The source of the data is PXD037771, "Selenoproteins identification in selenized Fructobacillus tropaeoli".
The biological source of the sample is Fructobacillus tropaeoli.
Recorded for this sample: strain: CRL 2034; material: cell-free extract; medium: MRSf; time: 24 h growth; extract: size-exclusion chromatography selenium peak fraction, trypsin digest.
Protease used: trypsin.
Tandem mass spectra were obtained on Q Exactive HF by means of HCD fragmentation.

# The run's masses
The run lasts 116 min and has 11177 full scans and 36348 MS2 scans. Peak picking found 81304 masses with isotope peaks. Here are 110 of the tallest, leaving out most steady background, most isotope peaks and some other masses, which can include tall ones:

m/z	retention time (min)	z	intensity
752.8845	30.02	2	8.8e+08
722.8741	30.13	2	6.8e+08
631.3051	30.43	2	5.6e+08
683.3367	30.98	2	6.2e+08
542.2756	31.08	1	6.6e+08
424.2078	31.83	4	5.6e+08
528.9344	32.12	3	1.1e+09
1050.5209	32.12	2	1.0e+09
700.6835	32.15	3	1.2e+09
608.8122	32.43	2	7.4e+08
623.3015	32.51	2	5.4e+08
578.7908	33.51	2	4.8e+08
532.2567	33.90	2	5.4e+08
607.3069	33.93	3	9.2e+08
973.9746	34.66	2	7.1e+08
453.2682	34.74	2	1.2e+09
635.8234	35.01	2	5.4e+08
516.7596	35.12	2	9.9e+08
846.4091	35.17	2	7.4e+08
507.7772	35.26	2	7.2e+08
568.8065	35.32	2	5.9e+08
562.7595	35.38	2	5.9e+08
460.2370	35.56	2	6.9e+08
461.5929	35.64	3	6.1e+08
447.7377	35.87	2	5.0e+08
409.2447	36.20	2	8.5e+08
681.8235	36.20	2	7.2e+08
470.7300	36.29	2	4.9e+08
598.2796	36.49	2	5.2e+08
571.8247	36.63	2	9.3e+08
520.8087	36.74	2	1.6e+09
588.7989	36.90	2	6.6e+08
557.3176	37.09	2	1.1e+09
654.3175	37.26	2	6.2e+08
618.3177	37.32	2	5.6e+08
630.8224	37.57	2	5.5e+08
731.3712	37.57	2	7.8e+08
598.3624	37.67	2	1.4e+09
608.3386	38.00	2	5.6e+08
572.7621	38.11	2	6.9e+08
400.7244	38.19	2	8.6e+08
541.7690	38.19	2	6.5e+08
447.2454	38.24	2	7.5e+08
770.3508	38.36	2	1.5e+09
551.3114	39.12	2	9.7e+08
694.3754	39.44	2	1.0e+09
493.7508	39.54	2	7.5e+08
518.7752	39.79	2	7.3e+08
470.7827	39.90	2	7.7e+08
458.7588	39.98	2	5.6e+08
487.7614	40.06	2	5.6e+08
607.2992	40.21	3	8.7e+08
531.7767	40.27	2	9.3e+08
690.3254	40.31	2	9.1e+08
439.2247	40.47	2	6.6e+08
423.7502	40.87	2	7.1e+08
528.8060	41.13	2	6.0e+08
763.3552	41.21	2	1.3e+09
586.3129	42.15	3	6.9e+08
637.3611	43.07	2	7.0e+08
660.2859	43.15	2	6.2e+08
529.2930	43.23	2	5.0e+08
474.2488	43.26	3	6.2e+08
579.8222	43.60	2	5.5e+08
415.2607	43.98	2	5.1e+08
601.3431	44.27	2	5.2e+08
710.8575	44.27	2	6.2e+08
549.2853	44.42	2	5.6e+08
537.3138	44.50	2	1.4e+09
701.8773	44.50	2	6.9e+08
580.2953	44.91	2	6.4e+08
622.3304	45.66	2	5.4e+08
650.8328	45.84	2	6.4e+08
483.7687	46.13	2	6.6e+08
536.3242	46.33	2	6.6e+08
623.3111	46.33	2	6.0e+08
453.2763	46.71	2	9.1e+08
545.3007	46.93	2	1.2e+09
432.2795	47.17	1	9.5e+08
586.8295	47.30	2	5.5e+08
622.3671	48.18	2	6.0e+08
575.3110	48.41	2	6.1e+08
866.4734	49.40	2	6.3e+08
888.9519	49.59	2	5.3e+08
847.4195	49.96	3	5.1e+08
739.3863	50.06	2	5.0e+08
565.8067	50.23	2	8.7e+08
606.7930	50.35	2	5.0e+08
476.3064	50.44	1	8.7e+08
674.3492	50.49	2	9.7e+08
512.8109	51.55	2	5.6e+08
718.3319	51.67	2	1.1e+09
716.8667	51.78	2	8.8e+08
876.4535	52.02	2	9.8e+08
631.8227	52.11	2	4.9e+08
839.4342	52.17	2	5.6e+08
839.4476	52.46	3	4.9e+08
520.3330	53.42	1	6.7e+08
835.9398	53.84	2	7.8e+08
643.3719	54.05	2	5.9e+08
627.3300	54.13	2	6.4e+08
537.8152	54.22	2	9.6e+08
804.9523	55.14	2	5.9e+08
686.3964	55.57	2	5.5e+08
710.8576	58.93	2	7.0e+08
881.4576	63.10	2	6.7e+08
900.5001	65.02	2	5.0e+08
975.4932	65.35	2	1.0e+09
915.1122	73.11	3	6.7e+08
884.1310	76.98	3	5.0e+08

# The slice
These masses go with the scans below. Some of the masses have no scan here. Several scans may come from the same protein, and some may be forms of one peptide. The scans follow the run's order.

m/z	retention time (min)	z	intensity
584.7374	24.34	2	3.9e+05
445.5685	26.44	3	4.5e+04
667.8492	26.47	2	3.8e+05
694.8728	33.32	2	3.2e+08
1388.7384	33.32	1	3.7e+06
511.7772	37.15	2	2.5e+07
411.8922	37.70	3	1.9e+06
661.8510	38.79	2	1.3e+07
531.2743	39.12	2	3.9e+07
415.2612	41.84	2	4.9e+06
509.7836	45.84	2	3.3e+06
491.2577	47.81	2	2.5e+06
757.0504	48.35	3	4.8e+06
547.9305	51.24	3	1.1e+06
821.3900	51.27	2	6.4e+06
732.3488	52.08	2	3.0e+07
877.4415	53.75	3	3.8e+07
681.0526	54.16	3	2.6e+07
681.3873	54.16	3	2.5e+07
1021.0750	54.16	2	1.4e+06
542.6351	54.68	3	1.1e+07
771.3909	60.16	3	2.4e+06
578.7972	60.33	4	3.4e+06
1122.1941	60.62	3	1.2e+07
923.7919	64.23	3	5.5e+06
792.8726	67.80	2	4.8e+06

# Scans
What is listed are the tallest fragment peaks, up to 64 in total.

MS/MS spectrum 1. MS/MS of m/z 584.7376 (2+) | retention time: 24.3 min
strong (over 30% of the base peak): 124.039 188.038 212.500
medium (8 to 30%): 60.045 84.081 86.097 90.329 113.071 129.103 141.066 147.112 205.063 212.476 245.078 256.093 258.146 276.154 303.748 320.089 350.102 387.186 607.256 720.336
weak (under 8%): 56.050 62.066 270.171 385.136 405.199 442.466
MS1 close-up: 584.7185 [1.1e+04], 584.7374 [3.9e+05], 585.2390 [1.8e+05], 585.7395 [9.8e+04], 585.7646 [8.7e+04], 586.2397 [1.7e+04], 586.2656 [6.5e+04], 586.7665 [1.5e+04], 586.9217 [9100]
Hits: no confident match

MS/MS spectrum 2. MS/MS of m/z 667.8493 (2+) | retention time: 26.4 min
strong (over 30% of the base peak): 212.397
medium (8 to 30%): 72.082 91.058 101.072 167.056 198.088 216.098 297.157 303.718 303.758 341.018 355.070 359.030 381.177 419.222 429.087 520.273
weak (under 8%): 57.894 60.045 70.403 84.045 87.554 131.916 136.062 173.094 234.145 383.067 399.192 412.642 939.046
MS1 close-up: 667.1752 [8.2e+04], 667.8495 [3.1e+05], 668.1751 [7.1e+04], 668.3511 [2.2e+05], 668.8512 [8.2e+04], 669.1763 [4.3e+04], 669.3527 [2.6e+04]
Hits: {"QSVTAGTAVTGQSK": 0.90}
From: Cell division protein FtsI [Peptidoglycan synthetase] (FTRO_0012680, A0A3F3GWW0)
Matched peaks: 72.082 (imm. V) | 520.273 (y5) | 216.098 (b2) | 297.157 (b3-H2O) | 198.088 (b2-H2O) | 419.222 (y4) | 101.072 (a1) | 399.192 (b4-NH3) | 234.145 (y2) | 60.045 (imm. S) | 84.045 (imm. Q-NH3)

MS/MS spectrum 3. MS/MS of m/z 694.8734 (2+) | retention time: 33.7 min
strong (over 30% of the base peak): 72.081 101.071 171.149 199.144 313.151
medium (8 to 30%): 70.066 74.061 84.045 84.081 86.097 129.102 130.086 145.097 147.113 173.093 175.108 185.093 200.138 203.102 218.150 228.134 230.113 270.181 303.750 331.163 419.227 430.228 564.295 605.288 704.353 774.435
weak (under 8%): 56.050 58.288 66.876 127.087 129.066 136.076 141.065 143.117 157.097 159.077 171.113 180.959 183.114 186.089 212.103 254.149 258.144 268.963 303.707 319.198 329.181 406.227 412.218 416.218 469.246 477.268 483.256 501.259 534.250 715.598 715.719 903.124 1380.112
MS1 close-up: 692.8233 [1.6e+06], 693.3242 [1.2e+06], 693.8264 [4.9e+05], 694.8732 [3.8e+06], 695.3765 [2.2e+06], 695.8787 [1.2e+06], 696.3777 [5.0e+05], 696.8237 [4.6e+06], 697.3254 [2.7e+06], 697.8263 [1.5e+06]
Hits: {"TTQVANPISASTAK": 0.99}
From: Cell division protein FtsI [Peptidoglycan synthetase] (FTRO_0012680, A0A3F3GWW0)
Matched peaks: 72.081 (imm. V) | 101.071 (imm. Q) | 313.151 (b3-H2O) | 86.097 (imm. L/I) | 185.093 (b2-H2O) | 331.163 (b3) | 774.435 (y8) | 84.045 (imm. Q-NH3) | 200.138 (y2-H2O) | 74.061 (a1) | 175.108 (a2) | 130.086 (y1-NH3) | 147.113 (y1) | 129.102 (y1-H2O) | 70.066 (imm. P) | 203.102 (b2) | 430.228 (b4) | 84.081 (imm. K-NH3) | 564.295 (y6) | 218.150 (y2) | 477.268 (y5) | 406.227 (y4) | 412.218 (b4-H2O) | 329.181 (int. TQV) | 501.259 (b5) | 483.256 (b5-H2O) | 319.198 (y3)
Probable second peptide in the scan: VVATGSGLVADSGQK, charge 2, m/z 694.87; its peaks: 199.144 (b2) | 270.181 (b3) | 419.227 (y4) | 534.250 (y5) | 605.288 (y6) | 704.353 (y7)

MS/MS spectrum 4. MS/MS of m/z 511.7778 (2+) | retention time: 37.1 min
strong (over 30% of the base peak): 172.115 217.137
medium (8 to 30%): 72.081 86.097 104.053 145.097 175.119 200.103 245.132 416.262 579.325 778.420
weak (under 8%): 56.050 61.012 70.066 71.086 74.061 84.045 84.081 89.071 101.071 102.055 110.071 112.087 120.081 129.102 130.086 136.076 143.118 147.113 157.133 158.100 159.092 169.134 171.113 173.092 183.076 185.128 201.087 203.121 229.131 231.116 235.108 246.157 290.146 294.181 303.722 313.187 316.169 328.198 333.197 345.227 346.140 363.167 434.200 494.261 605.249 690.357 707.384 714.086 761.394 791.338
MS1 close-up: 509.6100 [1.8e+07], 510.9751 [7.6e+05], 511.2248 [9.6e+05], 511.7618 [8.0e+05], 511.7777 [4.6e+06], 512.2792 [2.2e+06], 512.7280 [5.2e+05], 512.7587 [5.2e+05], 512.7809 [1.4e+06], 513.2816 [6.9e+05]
Hits: {"MIAQYAVAR": 0.99}
From: NH(3)-dependent NAD(+) synthetase (nadE, A0ABM9MZL2)
Matched peaks: 217.137 (a2) | 104.053 (imm. M) | 86.097 (imm. L/I) | 245.132 (b2) | 778.420 (y7) | 579.325 (y5) | 72.081 (imm. V) | 175.119 (y1) | 416.262 (y4) | 200.103 (int. AQ) | 136.076 (imm. Y) | 101.071 (imm. Q) | 707.384 (y6) | 246.157 (y2) | 316.169 (b3) | 363.167 (int. AQY) | 84.045 (imm. Q-NH3) | 345.227 (y3) | 690.357 (y6-NH3) | 229.131 (y2-NH3) | 143.118 (int. AV-CO) | 185.128 (int. IA) | 313.187 (int. IAQ) | 157.133 (int. IA-CO) | 235.108 (int. YA) | 328.198 (y3-NH3) | 112.087 (imm. R-NH3) | 761.394 (y7-NH3) | 171.113 (int. AV)

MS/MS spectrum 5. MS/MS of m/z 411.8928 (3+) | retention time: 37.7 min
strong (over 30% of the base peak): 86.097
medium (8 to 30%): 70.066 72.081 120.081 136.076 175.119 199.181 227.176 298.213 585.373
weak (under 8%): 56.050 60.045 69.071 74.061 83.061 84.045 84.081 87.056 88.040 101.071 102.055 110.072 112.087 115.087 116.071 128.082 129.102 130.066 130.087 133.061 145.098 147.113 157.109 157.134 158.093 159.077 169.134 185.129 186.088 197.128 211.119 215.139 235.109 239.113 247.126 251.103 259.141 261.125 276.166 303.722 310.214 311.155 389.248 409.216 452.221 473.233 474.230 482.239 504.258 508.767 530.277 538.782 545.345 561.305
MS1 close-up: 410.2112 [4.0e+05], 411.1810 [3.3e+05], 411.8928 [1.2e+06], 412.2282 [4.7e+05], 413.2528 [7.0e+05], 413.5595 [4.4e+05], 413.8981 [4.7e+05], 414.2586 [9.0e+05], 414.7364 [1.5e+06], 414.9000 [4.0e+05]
Hits: no confident match

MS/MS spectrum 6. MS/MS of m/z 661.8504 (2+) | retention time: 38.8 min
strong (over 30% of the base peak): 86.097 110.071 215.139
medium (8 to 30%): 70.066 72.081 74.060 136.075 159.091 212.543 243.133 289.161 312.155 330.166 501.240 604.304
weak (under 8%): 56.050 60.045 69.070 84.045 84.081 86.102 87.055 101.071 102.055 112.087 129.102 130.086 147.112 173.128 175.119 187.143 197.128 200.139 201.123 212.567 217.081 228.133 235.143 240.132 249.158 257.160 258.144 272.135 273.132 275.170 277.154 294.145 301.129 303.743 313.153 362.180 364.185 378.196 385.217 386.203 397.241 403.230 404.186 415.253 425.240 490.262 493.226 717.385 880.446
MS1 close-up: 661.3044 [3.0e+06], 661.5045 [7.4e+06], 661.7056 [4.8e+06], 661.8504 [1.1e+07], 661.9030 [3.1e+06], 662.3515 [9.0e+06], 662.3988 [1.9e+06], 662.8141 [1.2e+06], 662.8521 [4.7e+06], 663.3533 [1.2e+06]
Hits: {"IESLYLNSQQK": 0.99}
From: NH(3)-dependent NAD(+) synthetase (nadE, A0ABM9MZL2)
Matched peaks: 86.097 (imm. L/I) | 215.139 (a2) | 243.133 (b2) | 136.075 (imm. Y) | 312.155 (b3-H2O) | 330.166 (b3) | 604.304 (y5) | 173.128 (int. SL-CO) | 717.385 (y6) | 490.262 (y4) | 277.154 (int. LY) | 129.102 (y1-H2O) | 102.055 (imm. E) | 364.185 (int. SLY) | 275.170 (y2) | 201.123 (int. SL) | 101.071 (imm. Q) | 249.158 (int. LY-CO) | 87.055 (imm. N) | 217.081 (int. ES) | 258.144 (y2-NH3) | 84.081 (imm. K-NH3) | 147.112 (y1) | 257.160 (y2-H2O) | 385.217 (y3-H2O) | 425.240 (b4-H2O) | 60.045 (imm. S) | 386.203 (y3-NH3) | 84.045 (imm. E-H2O) | 880.446 (y7) | 130.086 (y1-NH3) | 403.230 (y3) | 200.139 (int. LN-CO) | 493.226 (int. ESLY) | 294.145 (y5-NH3²⁺) | 228.133 (int. LN)

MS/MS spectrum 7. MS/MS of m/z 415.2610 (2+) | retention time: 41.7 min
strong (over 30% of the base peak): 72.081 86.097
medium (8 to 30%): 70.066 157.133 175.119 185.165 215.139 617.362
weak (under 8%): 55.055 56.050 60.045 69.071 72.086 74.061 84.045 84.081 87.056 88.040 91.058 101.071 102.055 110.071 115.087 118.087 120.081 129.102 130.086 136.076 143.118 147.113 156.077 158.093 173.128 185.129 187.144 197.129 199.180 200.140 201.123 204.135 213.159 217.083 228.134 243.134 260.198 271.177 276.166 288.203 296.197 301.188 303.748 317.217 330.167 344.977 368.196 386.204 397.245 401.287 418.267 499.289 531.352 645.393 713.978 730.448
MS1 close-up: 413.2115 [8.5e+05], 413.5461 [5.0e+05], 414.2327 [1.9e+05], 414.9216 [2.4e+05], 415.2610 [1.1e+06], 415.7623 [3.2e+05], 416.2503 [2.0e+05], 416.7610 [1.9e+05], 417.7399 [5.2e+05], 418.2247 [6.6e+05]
Hits: {"ALNLTGIK": 0.99}
From: Cell division protein FtsI [Peptidoglycan synthetase] (FTRO_0012680, A0A3F3GWW0)
Matched peaks: 86.097 (imm. L/I) | 157.133 (a2) | 215.139 (int. LT) | 645.393 (y6) | 201.123 (y4-NH3²⁺) | 84.081 (imm. K-NH3) | 147.113 (y1) | 129.102 (y1-H2O) | 185.129 (b2) | 418.267 (y4) | 74.061 (imm. T) | 228.134 (int. LN) | 87.056 (imm. N) | 187.144 (int. LT-CO) | 317.217 (y3) | 200.140 (int. LN-CO) | 130.086 (y1-NH3) | 531.352 (y5) | 271.177 (a3) | 386.204 (int. NLTG) | 260.198 (y2) | 197.129 (int. LT-H2O)

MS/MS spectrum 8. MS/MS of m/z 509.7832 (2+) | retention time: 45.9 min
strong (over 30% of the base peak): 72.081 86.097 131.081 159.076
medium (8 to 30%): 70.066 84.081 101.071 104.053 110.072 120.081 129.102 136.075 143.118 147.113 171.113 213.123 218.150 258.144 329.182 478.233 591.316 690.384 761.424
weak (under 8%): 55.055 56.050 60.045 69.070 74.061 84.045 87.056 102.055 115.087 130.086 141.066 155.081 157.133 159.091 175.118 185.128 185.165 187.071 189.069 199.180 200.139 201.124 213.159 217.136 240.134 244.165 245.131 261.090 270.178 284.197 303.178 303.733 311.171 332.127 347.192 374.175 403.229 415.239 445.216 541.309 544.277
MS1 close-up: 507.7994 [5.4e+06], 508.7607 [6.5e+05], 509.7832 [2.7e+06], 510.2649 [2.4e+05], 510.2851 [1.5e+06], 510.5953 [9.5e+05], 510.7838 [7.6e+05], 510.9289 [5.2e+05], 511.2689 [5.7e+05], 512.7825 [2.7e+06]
Hits: {"SAVAVLMEAK": 0.99}
From: Cell division protein FtsI [Peptidoglycan synthetase] (FTRO_0012680, A0A3F3GWW0)
Matched peaks: 72.081 (imm. V) | 86.097 (imm. L/I) | 159.076 (b2) | 131.081 (a2) | 258.144 (b3) | 171.113 (int. AV) | 143.118 (int. AV-CO) | 329.182 (b4) | 129.102 (y1-H2O) | 218.150 (y2) | 591.316 (y5) | 761.424 (y7) | 690.384 (y6) | 147.113 (y1) | 478.233 (y4) | 84.081 (imm. K-NH3) | 104.053 (imm. M) | 347.192 (y3) | 284.197 (int. AVL) | 84.045 (imm. E-H2O) | 130.086 (y1-NH3) | 60.045 (a1) | 102.055 (imm. E) | 245.131 (int. LM) | 374.175 (int. LME) | 201.124 (y2-NH3) | 311.171 (b4-H2O) | 185.165 (int. VL-CO) | 332.127 (int. MEA) | 261.090 (int. ME) | 213.159 (int. VL) | 240.134 (b3-H2O) | 200.139 (y2-H2O) | 217.136 (int. LM-CO) | 415.239 (int. AVLM) | 141.066 (b2-H2O)

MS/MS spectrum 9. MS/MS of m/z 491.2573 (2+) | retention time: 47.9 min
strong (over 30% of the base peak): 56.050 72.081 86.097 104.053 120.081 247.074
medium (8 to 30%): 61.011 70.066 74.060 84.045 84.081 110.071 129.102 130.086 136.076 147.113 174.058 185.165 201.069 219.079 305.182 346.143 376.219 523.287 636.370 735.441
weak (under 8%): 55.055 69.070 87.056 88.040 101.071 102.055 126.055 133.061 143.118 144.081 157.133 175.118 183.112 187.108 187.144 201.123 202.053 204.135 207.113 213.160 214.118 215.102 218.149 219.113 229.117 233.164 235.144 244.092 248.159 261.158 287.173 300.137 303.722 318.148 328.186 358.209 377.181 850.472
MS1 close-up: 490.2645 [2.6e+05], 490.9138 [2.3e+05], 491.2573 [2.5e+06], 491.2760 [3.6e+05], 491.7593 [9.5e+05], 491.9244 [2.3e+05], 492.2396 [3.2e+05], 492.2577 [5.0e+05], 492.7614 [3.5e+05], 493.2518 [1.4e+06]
Hits: {"MDVLFAGTK": 0.99}
From: Cell division protein FtsI [Peptidoglycan synthetase] (FTRO_0012680, A0A3F3GWW0)
Matched peaks: 104.053 (imm. M) | 86.097 (imm. L/I) | 72.081 (imm. V) | 247.074 (b2) | 120.081 (imm. F) | 523.287 (y5) | 376.219 (y4) | 636.370 (y6) | 219.079 (a2) | 305.182 (y3) | 129.102 (y1-H2O) | 147.113 (y1) | 84.081 (imm. K-NH3) | 346.143 (b3) | 185.165 (int. VL-CO) | 74.060 (imm. T) | 735.441 (y7) | 130.086 (y1-NH3) | 233.164 (int. LF-CO) | 248.159 (y2) | 328.186 (int. DVL) | 213.160 (int. VL) | 850.472 (y8) | 215.102 (int. DV) | 187.108 (int. DV-CO) | 261.158 (int. LF) | 88.040 (imm. D) | 358.209 (y4-H2O) | 377.181 (int. FAGT) | 219.113 (int. FA) | 318.148 (a3) | 287.173 (y3-H2O)

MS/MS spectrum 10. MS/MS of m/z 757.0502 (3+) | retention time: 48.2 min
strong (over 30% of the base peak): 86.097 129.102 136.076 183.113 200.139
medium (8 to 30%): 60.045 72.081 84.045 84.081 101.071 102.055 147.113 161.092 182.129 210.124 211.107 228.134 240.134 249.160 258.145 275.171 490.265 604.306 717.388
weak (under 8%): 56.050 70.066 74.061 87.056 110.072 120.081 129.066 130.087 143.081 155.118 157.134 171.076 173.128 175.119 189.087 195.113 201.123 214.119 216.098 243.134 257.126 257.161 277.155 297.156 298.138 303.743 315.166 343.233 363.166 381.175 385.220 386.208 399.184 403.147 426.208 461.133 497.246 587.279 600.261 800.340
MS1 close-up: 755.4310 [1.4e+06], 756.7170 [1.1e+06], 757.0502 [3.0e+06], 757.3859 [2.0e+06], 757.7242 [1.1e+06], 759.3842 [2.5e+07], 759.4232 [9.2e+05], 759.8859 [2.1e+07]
Hits: {"QVSTSDAEKIESLYLNSQQK via the M+1 peak": 0.90}
From: NH(3)-dependent NAD(+) synthetase (nadE, A0ABM9MZL2)
Matched peaks: 86.097 (imm. L/I) | 200.139 (a2) | 129.102 (y1-H2O) | 183.113 (int. SL-H2O) | 136.076 (imm. Y) | 72.081 (imm. V) | 228.134 (b2) | 84.081 (imm. K-NH3) | 101.071 (a1) | 84.045 (imm. E-H2O) | 604.306 (y5) | 147.113 (y1) | 210.124 (b2-H2O) | 258.145 (y2-NH3) | 490.265 (y4) | 717.388 (y6) | 102.055 (imm. E) | 249.160 (int. LY-CO) | 60.045 (imm. S) | 211.107 (b2-NH3) | 275.171 (y2) | 161.092 (int. ST-CO) | 171.076 (int. ST-H2O) | 74.061 (y1²⁺) | 189.087 (int. ST) | 173.128 (int. SL-CO) | 298.138 (b3-NH3) | 277.155 (int. LY) | 297.156 (b3-H2O) | 257.161 (y2-H2O) | 315.166 (b3) | 130.087 (y1-NH3) | 216.098 (int. SQ) | 201.123 (int. SL) | 600.261 (b6-H2O) | 87.056 (imm. N) | 243.134 (int. IE) | 587.279 (y5-NH3) | 385.220 (y3-H2O) | 800.340 (b8-H2O) | 386.208 (y3-NH3) | 403.147 (int. SDAE) | 399.184 (b4-NH3) | 257.126 (int. QQ)

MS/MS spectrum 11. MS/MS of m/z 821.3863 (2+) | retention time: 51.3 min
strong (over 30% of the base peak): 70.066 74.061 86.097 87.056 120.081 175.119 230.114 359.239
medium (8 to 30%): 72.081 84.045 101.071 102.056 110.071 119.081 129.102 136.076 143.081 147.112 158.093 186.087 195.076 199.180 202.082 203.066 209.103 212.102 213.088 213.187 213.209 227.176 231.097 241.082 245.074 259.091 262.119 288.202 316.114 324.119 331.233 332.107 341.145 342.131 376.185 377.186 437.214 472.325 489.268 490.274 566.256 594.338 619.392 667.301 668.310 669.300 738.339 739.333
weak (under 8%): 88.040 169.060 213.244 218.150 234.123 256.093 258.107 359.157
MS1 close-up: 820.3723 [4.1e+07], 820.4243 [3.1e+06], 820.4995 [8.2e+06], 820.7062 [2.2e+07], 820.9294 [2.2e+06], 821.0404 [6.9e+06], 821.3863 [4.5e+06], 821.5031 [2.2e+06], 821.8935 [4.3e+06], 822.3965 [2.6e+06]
Hits: {"EETQEDYQFIAIR": 0.90}
From: NH(3)-dependent NAD(+) synthetase (nadE, A0ABM9MZL2)
Matched peaks: 120.081 (imm. F) | 175.119 (y1) | 86.097 (imm. L/I) | 359.239 (y3) | 74.061 (imm. T) | 230.114 (int. TQ) | 102.056 (a1) | 241.082 (b2-H2O) | 231.097 (a2) | 619.392 (y5) | 84.045 (imm. E-H2O) | 101.071 (imm. Q) | 342.131 (b3-H2O) | 259.091 (b2) | 472.325 (y4) | 288.202 (y2) | 341.145 (int. ETQ-H2O) | 136.076 (imm. Y) | 158.093 (y1-NH3) | 212.102 (int. TQ-H2O) | 359.157 (int. ETQ) | 258.107 (int. QE) | 88.040 (imm. D)

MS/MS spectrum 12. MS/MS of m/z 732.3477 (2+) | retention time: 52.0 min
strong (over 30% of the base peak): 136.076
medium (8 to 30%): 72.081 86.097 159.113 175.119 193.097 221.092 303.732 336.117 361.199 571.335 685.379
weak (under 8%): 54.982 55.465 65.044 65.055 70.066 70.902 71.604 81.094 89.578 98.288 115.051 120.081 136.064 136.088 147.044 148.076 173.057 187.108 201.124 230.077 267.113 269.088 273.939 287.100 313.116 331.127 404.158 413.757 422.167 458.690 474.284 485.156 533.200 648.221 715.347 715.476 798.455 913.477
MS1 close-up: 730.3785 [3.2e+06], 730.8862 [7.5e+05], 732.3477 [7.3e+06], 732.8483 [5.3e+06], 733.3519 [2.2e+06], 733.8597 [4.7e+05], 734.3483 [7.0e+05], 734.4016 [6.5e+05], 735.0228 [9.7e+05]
Hits: {"YGDGGTDINPLWR": 0.99}
From: NH(3)-dependent NAD(+) synthetase (nadE, A0ABM9MZL2)
Matched peaks: 136.076 (imm. Y) | 571.335 (y4) | 175.119 (y1) | 221.092 (b2) | 685.379 (y5) | 86.097 (imm. L/I) | 361.199 (y2) | 193.097 (a2) | 336.117 (b3) | 798.455 (y6) | 230.077 (int. GDG) | 70.066 (imm. P) | 287.100 (int. GDGG) | 331.127 (int. DGGT) | 913.477 (y7) | 648.221 (b7-H2O) | 474.284 (y3) | 533.200 (b6-H2O) | 173.057 (int. GD) | 115.051 (int. GG)

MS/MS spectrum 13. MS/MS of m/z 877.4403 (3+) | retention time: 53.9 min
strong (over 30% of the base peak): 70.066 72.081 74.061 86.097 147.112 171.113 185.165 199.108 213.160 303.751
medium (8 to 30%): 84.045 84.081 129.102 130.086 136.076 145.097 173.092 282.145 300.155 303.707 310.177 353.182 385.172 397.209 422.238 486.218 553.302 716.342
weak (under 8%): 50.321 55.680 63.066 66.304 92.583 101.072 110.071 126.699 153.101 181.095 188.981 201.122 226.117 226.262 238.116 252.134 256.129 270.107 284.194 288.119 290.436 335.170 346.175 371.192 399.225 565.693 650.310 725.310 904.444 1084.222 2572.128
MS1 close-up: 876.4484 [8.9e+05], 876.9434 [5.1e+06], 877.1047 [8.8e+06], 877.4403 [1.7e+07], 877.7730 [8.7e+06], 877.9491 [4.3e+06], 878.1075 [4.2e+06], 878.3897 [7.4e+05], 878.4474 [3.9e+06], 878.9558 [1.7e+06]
Hits: {"TPTADLEDDRPQLPDEVALGVSYK via the M+1 peak": 0.90}
From: NH(3)-dependent NAD(+) synthetase (nadE, A0ABM9MZL2)
Matched peaks: 70.066 (imm. P) | 171.113 (a2) | 199.108 (b2) | 74.061 (y1²⁺) | 86.097 (imm. L/I) | 72.081 (imm. V) | 147.112 (y1) | 397.209 (y3) | 136.076 (imm. Y) | 129.102 (y1-H2O) | 300.155 (b3) | 486.218 (b5) | 173.092 (int. TA) | 310.177 (y2) | 282.145 (b3-H2O) | 130.086 (y1-NH3) | 385.172 (int. PTAD) | 84.045 (imm. E-H2O) | 145.097 (int. TA-CO) | 84.081 (imm. K-NH3) | 553.302 (y5) | 353.182 (b4-H2O) | 288.119 (int. TAD) | 181.095 (b2-H2O) | 371.192 (b4) | 101.072 (imm. Q) | 270.107 (int. TAD-H2O) | 226.117 (int. PQ)

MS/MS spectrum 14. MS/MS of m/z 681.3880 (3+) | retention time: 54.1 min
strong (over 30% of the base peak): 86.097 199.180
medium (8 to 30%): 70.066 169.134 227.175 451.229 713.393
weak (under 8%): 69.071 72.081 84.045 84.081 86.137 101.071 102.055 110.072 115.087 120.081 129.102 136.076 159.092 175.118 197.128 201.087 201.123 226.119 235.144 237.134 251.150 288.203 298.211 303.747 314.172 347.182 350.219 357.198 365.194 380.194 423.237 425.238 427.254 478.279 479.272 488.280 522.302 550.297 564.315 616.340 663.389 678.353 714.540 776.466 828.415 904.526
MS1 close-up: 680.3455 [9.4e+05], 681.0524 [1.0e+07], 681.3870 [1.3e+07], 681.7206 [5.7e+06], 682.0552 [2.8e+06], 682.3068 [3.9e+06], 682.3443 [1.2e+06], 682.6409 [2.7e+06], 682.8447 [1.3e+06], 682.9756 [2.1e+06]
Hits: {"IIAELHVQPVIDPQAEIR via the M+1 peak": 0.99}
From: NH(3)-dependent NAD(+) synthetase (nadE, A0ABM9MZL2)
Matched peaks: 86.097 (imm. L/I) | 199.180 (a2) | 70.066 (imm. P) | 713.393 (y6) | 227.175 (b2) | 451.229 (int. AELH) | 169.134 (int. PV-CO) | 110.072 (imm. H) | 72.081 (imm. V) | 288.203 (y2) | 197.128 (int. PV) | 488.280 (y4) | 175.118 (y1) | 357.198 (y6²⁺) | 226.119 (int. QP) | 101.071 (imm. Q) | 365.194 (int. HVQ) | 251.150 (int. LH) | 314.172 (int. IAE) | 616.340 (y5) | 237.134 (int. HV) | 201.087 (int. AE) | 425.238 (int. PVID) | 84.045 (imm. E-H2O) | 102.055 (imm. E) | 298.211 (b3) | 478.279 (int. LHVQ) | 380.194 (int. ELH) | 350.219 (int. LHV) | 904.526 (b8) | 776.466 (b7) | 427.254 (b4) | 828.415 (y7)

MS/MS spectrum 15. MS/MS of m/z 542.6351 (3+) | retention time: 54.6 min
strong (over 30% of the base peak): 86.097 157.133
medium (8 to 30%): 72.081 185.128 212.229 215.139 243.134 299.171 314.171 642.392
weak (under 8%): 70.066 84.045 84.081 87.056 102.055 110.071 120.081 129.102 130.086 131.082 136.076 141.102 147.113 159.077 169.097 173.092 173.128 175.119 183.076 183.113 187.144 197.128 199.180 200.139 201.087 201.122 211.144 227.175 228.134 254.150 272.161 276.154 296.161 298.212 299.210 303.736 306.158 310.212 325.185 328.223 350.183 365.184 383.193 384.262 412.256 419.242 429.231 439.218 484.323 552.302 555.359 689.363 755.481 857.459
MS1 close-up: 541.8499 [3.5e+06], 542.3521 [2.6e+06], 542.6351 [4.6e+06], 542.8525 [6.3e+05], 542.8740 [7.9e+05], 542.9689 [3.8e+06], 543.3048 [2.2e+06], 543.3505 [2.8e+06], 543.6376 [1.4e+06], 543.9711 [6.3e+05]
Hits: {"ALLEALSAPAHLYEK": 0.99}
From: NH(3)-dependent NAD(+) synthetase (nadE, A0ABM9MZL2)
Matched peaks: 86.097 (imm. L/I) | 157.133 (a2) | 185.128 (b2) | 215.139 (int. LE-CO) | 243.134 (int. LE) | 314.171 (int. LEA) | 199.180 (int. LL-CO) | 201.087 (int. EA) | 70.066 (imm. P) | 254.150 (int. ALS-H2O) | 110.071 (imm. H) | 129.102 (y1-H2O) | 84.081 (imm. K-NH3) | 147.113 (y1) | 183.113 (int. LS-H2O) | 136.076 (imm. Y) | 429.231 (y7²⁺) | 173.092 (int. EA-CO) | 173.128 (int. LS-CO) | 201.122 (int. LS) | 857.459 (y7) | 102.055 (imm. E) | 272.161 (int. ALS) | 419.242 (int. PAHL) | 227.175 (int. LL) | 159.077 (int. SA) | 131.082 (int. SA-CO) | 130.086 (y1-NH3) | 298.212 (b3) | 439.218 (y3) | 306.158 (int. PAH) | 141.102 (int. AP-CO) | 552.302 (y4) | 169.097 (int. AP) | 183.076 (int. EA-H2O) | 689.363 (y5) | 296.161 (int. LEA-H2O) | 276.154 (y2) | 84.045 (imm. E-H2O)

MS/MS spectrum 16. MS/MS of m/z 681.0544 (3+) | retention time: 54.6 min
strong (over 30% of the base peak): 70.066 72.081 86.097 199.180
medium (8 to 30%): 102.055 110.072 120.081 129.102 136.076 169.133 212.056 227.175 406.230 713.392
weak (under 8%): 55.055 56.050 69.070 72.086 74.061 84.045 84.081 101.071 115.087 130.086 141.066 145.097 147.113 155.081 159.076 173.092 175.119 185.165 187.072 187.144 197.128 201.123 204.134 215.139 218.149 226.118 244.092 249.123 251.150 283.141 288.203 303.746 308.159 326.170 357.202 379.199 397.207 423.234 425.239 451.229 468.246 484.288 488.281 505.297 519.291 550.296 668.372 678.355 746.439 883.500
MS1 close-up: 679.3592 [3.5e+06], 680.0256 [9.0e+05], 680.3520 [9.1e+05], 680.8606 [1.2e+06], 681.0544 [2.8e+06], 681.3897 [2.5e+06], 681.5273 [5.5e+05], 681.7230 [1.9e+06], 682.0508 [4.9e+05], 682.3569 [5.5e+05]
Hits: {"IIAELHVQPVIDPQAEIR": 0.90}
From: NH(3)-dependent NAD(+) synthetase (nadE, A0ABM9MZL2)
Matched peaks: 86.097 (imm. L/I) | 72.081 (imm. V) | 199.180 (a2) | 70.066 (imm. P) | 713.392 (y6) | 227.175 (b2) | 110.072 (imm. H) | 102.055 (imm. E) | 169.133 (int. PV-CO) | 197.128 (int. PV) | 326.170 (int. IDP) | 451.229 (int. AELH) | 101.071 (imm. Q) | 288.203 (y2) | 175.119 (y1) | 84.045 (imm. E-H2O) | 488.281 (y4) | 226.118 (int. QP) | 251.150 (int. LH) | 357.202 (y6²⁺) | 425.239 (int. PVID)

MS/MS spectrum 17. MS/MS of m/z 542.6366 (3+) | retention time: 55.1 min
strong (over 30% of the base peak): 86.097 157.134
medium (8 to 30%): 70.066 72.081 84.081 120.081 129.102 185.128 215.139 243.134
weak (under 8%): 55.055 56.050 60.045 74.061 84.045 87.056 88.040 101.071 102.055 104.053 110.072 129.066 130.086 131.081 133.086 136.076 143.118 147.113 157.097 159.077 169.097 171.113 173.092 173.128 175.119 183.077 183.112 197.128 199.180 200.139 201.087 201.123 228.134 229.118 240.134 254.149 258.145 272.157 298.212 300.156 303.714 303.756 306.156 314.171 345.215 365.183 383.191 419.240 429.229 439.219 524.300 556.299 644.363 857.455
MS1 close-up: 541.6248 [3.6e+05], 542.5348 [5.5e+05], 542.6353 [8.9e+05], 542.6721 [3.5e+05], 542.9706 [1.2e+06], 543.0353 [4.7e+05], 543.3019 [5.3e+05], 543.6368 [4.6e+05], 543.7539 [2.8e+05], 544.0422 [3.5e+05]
The same precursor as scan 15. The peaks in common include scan 15's b2, b3, y1, y3, y7 and y7²⁺.
Hits: {"ALLEALSAPAHLYEK": 0.90}
From: NH(3)-dependent NAD(+) synthetase (nadE, A0ABM9MZL2)
Matched peaks: 86.097 (imm. L/I) | 157.134 (a2) | 185.128 (b2) | 129.102 (y1-H2O) | 84.081 (imm. K-NH3) | 243.134 (int. LE) | 215.139 (int. LE-CO) | 70.066 (imm. P) | 314.171 (int. LEA) | 147.113 (y1) | 136.076 (imm. Y) | 201.087 (int. EA) | 84.045 (imm. E-H2O) | 130.086 (y1-NH3) | 201.123 (int. LS) | 110.072 (imm. H) | 102.055 (imm. E) | 173.128 (int. LS-CO) | 131.081 (int. SA-CO) | 183.112 (int. LS-H2O) | 159.077 (int. SA) | 173.092 (int. EA-CO) | 74.061 (y1²⁺) | 60.045 (imm. S) | 298.212 (b3) | 258.145 (y2-H2O) | 439.219 (y3) | 306.156 (int. PAH) | 429.229 (y7²⁺) | 183.077 (int. EA-H2O) | 419.240 (int. PAHL) | 857.455 (y7) | 169.097 (int. AP) | 240.134 (int. APA)

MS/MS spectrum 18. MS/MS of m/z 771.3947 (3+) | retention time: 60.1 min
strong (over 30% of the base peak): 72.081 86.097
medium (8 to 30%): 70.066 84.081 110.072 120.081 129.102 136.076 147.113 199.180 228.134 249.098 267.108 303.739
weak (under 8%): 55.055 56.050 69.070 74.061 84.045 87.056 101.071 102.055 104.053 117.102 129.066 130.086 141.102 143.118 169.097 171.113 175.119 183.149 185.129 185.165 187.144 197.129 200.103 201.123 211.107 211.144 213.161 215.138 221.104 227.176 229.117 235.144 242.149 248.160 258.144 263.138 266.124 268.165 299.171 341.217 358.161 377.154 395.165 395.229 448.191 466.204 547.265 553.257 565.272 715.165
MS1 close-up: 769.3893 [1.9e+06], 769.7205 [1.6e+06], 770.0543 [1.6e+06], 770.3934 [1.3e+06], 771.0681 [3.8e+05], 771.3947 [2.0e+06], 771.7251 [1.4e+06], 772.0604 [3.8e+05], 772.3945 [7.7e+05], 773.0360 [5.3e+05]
Hits: {"EHQAVVIGTDHAAEAIAGFFTK": 0.90}
From: NH(3)-dependent NAD(+) synthetase (nadE, A0ABM9MZL2)
Matched peaks: 86.097 (imm. L/I) | 72.081 (imm. V) | 120.081 (imm. F) | 110.072 (imm. H) | 267.108 (b2) | 249.098 (b2-H2O) | 129.102 (y1-H2O) | 147.113 (y1) | 84.081 (imm. K-NH3) | 263.138 (y4-NH3²⁺) | 101.071 (imm. Q) | 377.154 (b3-H2O) | 395.165 (b3) | 84.045 (imm. E-H2O) | 248.160 (y2) | 448.191 (b4-H2O) | 171.113 (int. AV) | 130.086 (y1-NH3) | 74.061 (y1²⁺) | 299.171 (int. QAV) | 242.149 (int. IAG) | 395.229 (y3) | 102.055 (a1) | 466.204 (b4) | 143.118 (int. AV-CO) | 547.265 (b5-H2O) | 185.129 (int. AI) | 185.165 (int. VI-CO) | 565.272 (b5) | 129.066 (int. AG) | 200.103 (int. QA) | 266.124 (int. HQ) | 213.161 (int. VI)

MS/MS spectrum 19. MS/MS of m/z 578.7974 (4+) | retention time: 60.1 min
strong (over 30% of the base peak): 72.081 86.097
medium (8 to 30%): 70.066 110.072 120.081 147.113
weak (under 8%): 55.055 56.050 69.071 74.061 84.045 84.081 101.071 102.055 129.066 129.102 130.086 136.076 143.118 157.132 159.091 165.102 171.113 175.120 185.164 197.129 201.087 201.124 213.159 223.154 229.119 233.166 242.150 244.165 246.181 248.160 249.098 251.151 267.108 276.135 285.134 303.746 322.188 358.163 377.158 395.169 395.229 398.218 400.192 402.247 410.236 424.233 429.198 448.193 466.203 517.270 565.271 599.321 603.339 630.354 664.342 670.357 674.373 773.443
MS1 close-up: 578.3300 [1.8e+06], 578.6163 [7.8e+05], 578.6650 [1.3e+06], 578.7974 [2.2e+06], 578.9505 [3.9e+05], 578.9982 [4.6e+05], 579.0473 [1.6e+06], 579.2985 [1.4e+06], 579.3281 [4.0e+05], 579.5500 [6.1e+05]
Same neutral mass as scan 18, in a different charge state and at about the same time. Recurring here: scan 18's b2, b3, b4, b5, y1, y1²⁺, y2 and y3.
Hits: {"EHQAVVIGTDHAAEAIAGFFTK": 0.90}
From: NH(3)-dependent NAD(+) synthetase (nadE, A0ABM9MZL2)
Matched peaks: 86.097 (imm. L/I) | 72.081 (imm. V) | 120.081 (imm. F) | 110.072 (imm. H) | 147.113 (y1) | 129.102 (y1-H2O) | 101.071 (imm. Q) | 267.108 (b2) | 84.081 (imm. K-NH3) | 670.357 (y6) | 599.321 (y5) | 248.160 (y2) | 185.164 (int. VI-CO) | 565.271 (b5) | 130.086 (y1-NH3) | 242.150 (int. IAG) | 84.045 (imm. E-H2O) | 129.066 (int. AG) | 74.061 (y1²⁺) | 276.135 (int. AGF) | 448.193 (b4-H2O) | 395.229 (y3) | 171.113 (int. AV) | 466.203 (b4) | 395.169 (b3) | 102.055 (a1) | 664.342 (b6) | 249.098 (b2-H2O) | 143.118 (int. AV-CO) | 213.159 (int. VI) | 201.087 (int. AE) | 377.158 (b3-H2O)

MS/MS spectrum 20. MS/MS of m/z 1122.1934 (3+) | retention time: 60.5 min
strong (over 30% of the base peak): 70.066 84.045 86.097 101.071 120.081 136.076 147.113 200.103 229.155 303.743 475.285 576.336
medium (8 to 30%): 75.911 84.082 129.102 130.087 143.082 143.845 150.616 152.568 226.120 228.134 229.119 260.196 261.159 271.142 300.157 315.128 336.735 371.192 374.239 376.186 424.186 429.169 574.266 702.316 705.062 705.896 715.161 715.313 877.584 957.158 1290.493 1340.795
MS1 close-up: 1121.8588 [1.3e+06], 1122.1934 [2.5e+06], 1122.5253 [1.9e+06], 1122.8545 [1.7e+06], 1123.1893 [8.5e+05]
Hits: {"QPYGQQQDEDDAQAALDFINPDQTVTTNIK via the M+1 peak": 0.85}
From: NH(3)-dependent NAD(+) synthetase (nadE, A0ABM9MZL2)
Matched peaks: 86.097 (imm. L/I) | 70.066 (imm. P) | 120.081 (imm. F) | 147.113 (y1) | 101.071 (a1) | 576.336 (y5) | 200.103 (int. AQ) | 475.285 (y4) | 136.076 (imm. Y) | 84.045 (imm. E-H2O) | 371.192 (int. AALD) | 129.102 (y1-H2O) | 229.119 (int. LD) | 574.266 (b5) | 300.157 (int. ALD) | 84.082 (imm. K-NH3) | 374.239 (y3) | 315.128 (int. DAQ) | 130.087 (y1-NH3) | 429.169 (b4-NH3) | 228.134 (int. IN) | 261.159 (int. FI) | 143.082 (int. AA) | 702.316 (b6) | 271.142 (int. AQA) | 376.186 (int. LDF) | 260.196 (y2) | 226.120 (b2)

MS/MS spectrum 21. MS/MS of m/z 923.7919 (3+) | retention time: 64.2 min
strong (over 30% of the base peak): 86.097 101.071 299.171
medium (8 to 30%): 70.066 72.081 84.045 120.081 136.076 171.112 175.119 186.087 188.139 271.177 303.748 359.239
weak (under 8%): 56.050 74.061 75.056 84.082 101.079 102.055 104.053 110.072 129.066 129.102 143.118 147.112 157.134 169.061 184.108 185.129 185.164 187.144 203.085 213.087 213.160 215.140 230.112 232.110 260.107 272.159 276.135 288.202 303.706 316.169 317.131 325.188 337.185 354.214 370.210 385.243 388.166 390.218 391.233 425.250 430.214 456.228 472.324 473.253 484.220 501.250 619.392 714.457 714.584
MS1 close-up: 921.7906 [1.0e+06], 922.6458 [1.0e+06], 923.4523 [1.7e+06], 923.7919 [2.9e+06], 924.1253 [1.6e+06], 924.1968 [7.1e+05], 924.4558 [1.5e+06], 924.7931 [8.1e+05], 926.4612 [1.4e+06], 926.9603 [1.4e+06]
Hits: {"LGQMAIDELREETQEDYQFIAIR via the M+1 peak": 0.55, "LGQMAIN[+0.9840]ELREETQEDYQFIAIR via the M+1 peak": 0.20, "LGQMAINELREETQEDYQ[+0.9840]FIAIR via the M+1 peak": 0.05, "LGQMAINELREETQ[+0.9840]EDYQFIAIR via the M+1 peak": 0.05}
Matched peaks (top candidate): 86.097 (imm. L/I) | 101.071 (imm. Q) | 299.171 (b3) | 84.045 (imm. E-H2O) | 171.112 (b2) | 120.081 (imm. F) | 175.119 (y1) | 186.087 (int. GQ) | 359.239 (y3) | 136.076 (imm. Y) | 271.177 (a3) | 501.250 (b5) | 472.324 (y4) | 388.166 (int. GQMA) | 203.085 (int. MA) | 143.118 (a2) | 288.202 (y2) | 619.392 (y5) | 484.220 (b5-NH3) | 430.214 (b4) | 260.107 (int. QM) | 157.134 (int. AI-CO) | 104.053 (imm. M) | 316.169 (int. MAI) | 276.135 (int. QF) | 185.129 (int. AI) | 232.110 (int. QM-CO) | 102.055 (imm. E) | 74.061 (imm. T) | 230.112 (int. TQ) | 473.253 (a5)

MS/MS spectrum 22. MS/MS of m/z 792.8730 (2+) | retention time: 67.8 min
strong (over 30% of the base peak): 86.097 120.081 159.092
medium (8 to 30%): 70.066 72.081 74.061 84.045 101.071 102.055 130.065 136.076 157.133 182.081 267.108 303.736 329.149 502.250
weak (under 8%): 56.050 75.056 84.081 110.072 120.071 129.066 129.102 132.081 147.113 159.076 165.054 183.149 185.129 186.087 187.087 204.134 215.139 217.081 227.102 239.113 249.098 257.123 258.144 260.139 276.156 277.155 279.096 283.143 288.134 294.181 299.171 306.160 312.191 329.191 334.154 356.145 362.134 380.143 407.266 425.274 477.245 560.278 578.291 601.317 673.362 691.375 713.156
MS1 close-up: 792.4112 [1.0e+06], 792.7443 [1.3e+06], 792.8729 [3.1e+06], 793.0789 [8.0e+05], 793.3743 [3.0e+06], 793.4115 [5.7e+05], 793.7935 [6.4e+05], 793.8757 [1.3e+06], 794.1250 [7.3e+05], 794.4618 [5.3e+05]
Hits: {"HEPITIYDTWFY": 0.99}
From: NH(3)-dependent NAD(+) synthetase (nadE, A0ABM9MZL2)
Matched peaks: 120.081 (imm. F) | 159.092 (imm. W) | 86.097 (imm. L/I) | 329.149 (y2) | 136.076 (imm. Y) | 267.108 (b2) | 182.081 (y1) | 74.061 (imm. T) | 70.066 (imm. P) | 102.055 (imm. E) | 84.045 (imm. E-H2O) | 691.375 (b6) | 110.072 (imm. H) | 306.160 (int. WF-CO) | 279.096 (int. YD) | 362.134 (int. YDT-H2O) | 288.134 (int. TW) | 673.362 (b6-H2O) | 312.191 (int. PIT) | 239.113 (a2) | 294.181 (int. PIT-H2O) | 477.245 (b4) | 249.098 (b2-H2O) | 260.139 (int. TW-CO) | 578.291 (b5) | 215.139 (int. IT) | 227.102 (int. EP) | 380.143 (int. YDT) | 560.278 (b5-H2O) | 334.154 (int. WF) | 217.081 (int. DT) | 425.274 (int. PITI) | 277.155 (int. IY)

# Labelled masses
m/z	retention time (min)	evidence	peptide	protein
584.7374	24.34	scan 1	unlabelled	-
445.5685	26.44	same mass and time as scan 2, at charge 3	QSVTAGTAVTGQSK	Cell division protein FtsI [Peptidoglycan synthetase] (A0A3F3GWW0)
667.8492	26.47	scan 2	QSVTAGTAVTGQSK	Cell division protein FtsI [Peptidoglycan synthetase] (A0A3F3GWW0)
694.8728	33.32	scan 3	TTQVANPISASTAK	Cell division protein FtsI [Peptidoglycan synthetase] (A0A3F3GWW0)
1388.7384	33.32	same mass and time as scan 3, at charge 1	TTQVANPISASTAK	Cell division protein FtsI [Peptidoglycan synthetase] (A0A3F3GWW0)
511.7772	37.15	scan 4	MIAQYAVAR	nadE
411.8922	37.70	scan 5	unlabelled	-
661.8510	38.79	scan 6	IESLYLNSQQK	nadE
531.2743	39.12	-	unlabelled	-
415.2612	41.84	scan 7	ALNLTGIK	Cell division protein FtsI [Peptidoglycan synthetase] (A0A3F3GWW0)
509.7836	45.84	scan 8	SAVAVLMEAK	Cell division protein FtsI [Peptidoglycan synthetase] (A0A3F3GWW0)
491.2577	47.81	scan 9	MDVLFAGTK	Cell division protein FtsI [Peptidoglycan synthetase] (A0A3F3GWW0)
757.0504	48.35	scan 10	QVSTSDAEKIESLYLNSQQK via the M+1 peak	nadE
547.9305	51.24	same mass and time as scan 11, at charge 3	EETQEDYQFIAIR	nadE
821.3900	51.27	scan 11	EETQEDYQFIAIR	nadE
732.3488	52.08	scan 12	YGDGGTDINPLWR	nadE
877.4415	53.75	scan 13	TPTADLEDDRPQLPDEVALGVSYK via the M+1 peak	nadE
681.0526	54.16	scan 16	IIAELHVQPVIDPQAEIR	nadE
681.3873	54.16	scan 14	IIAELHVQPVIDPQAEIR via the M+1 peak	nadE
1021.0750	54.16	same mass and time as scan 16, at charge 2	IIAELHVQPVIDPQAEIR	nadE
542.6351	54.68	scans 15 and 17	ALLEALSAPAHLYEK	nadE
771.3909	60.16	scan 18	EHQAVVIGTDHAAEAIAGFFTK	nadE
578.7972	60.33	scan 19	EHQAVVIGTDHAAEAIAGFFTK	nadE
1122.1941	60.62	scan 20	QPYGQQQDEDDAQAALDFINPDQTVTTNIK via the M+1 peak	nadE
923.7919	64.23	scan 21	LGQMAIDELREETQEDYQFIAIR via the M+1 peak (uncertain)	-
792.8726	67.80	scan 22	HEPITIYDTWFY	nadE

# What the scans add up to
- Scans 2, 3, 7, 8 and 9: 5 peptides of Cell division protein FtsI [Peptidoglycan synthetase] (FTRO_0012680, A0A3F3GWW0). These scans cover residues 160-167, 259-267, 270-279, 473-486 and 692-705 of its 714 residues.
- Scans 4, 6, 10, 11, 12, 13, 14, 15, 16, 17, 18, 19, 20 and 22: 11 peptides of NH(3)-dependent NAD(+) synthetase (nadE, A0ABM9MZL2). These scans cover residues 8-25, 69-111, 142-185, 193-231, 241-260 and 262-273 of its 273 residues.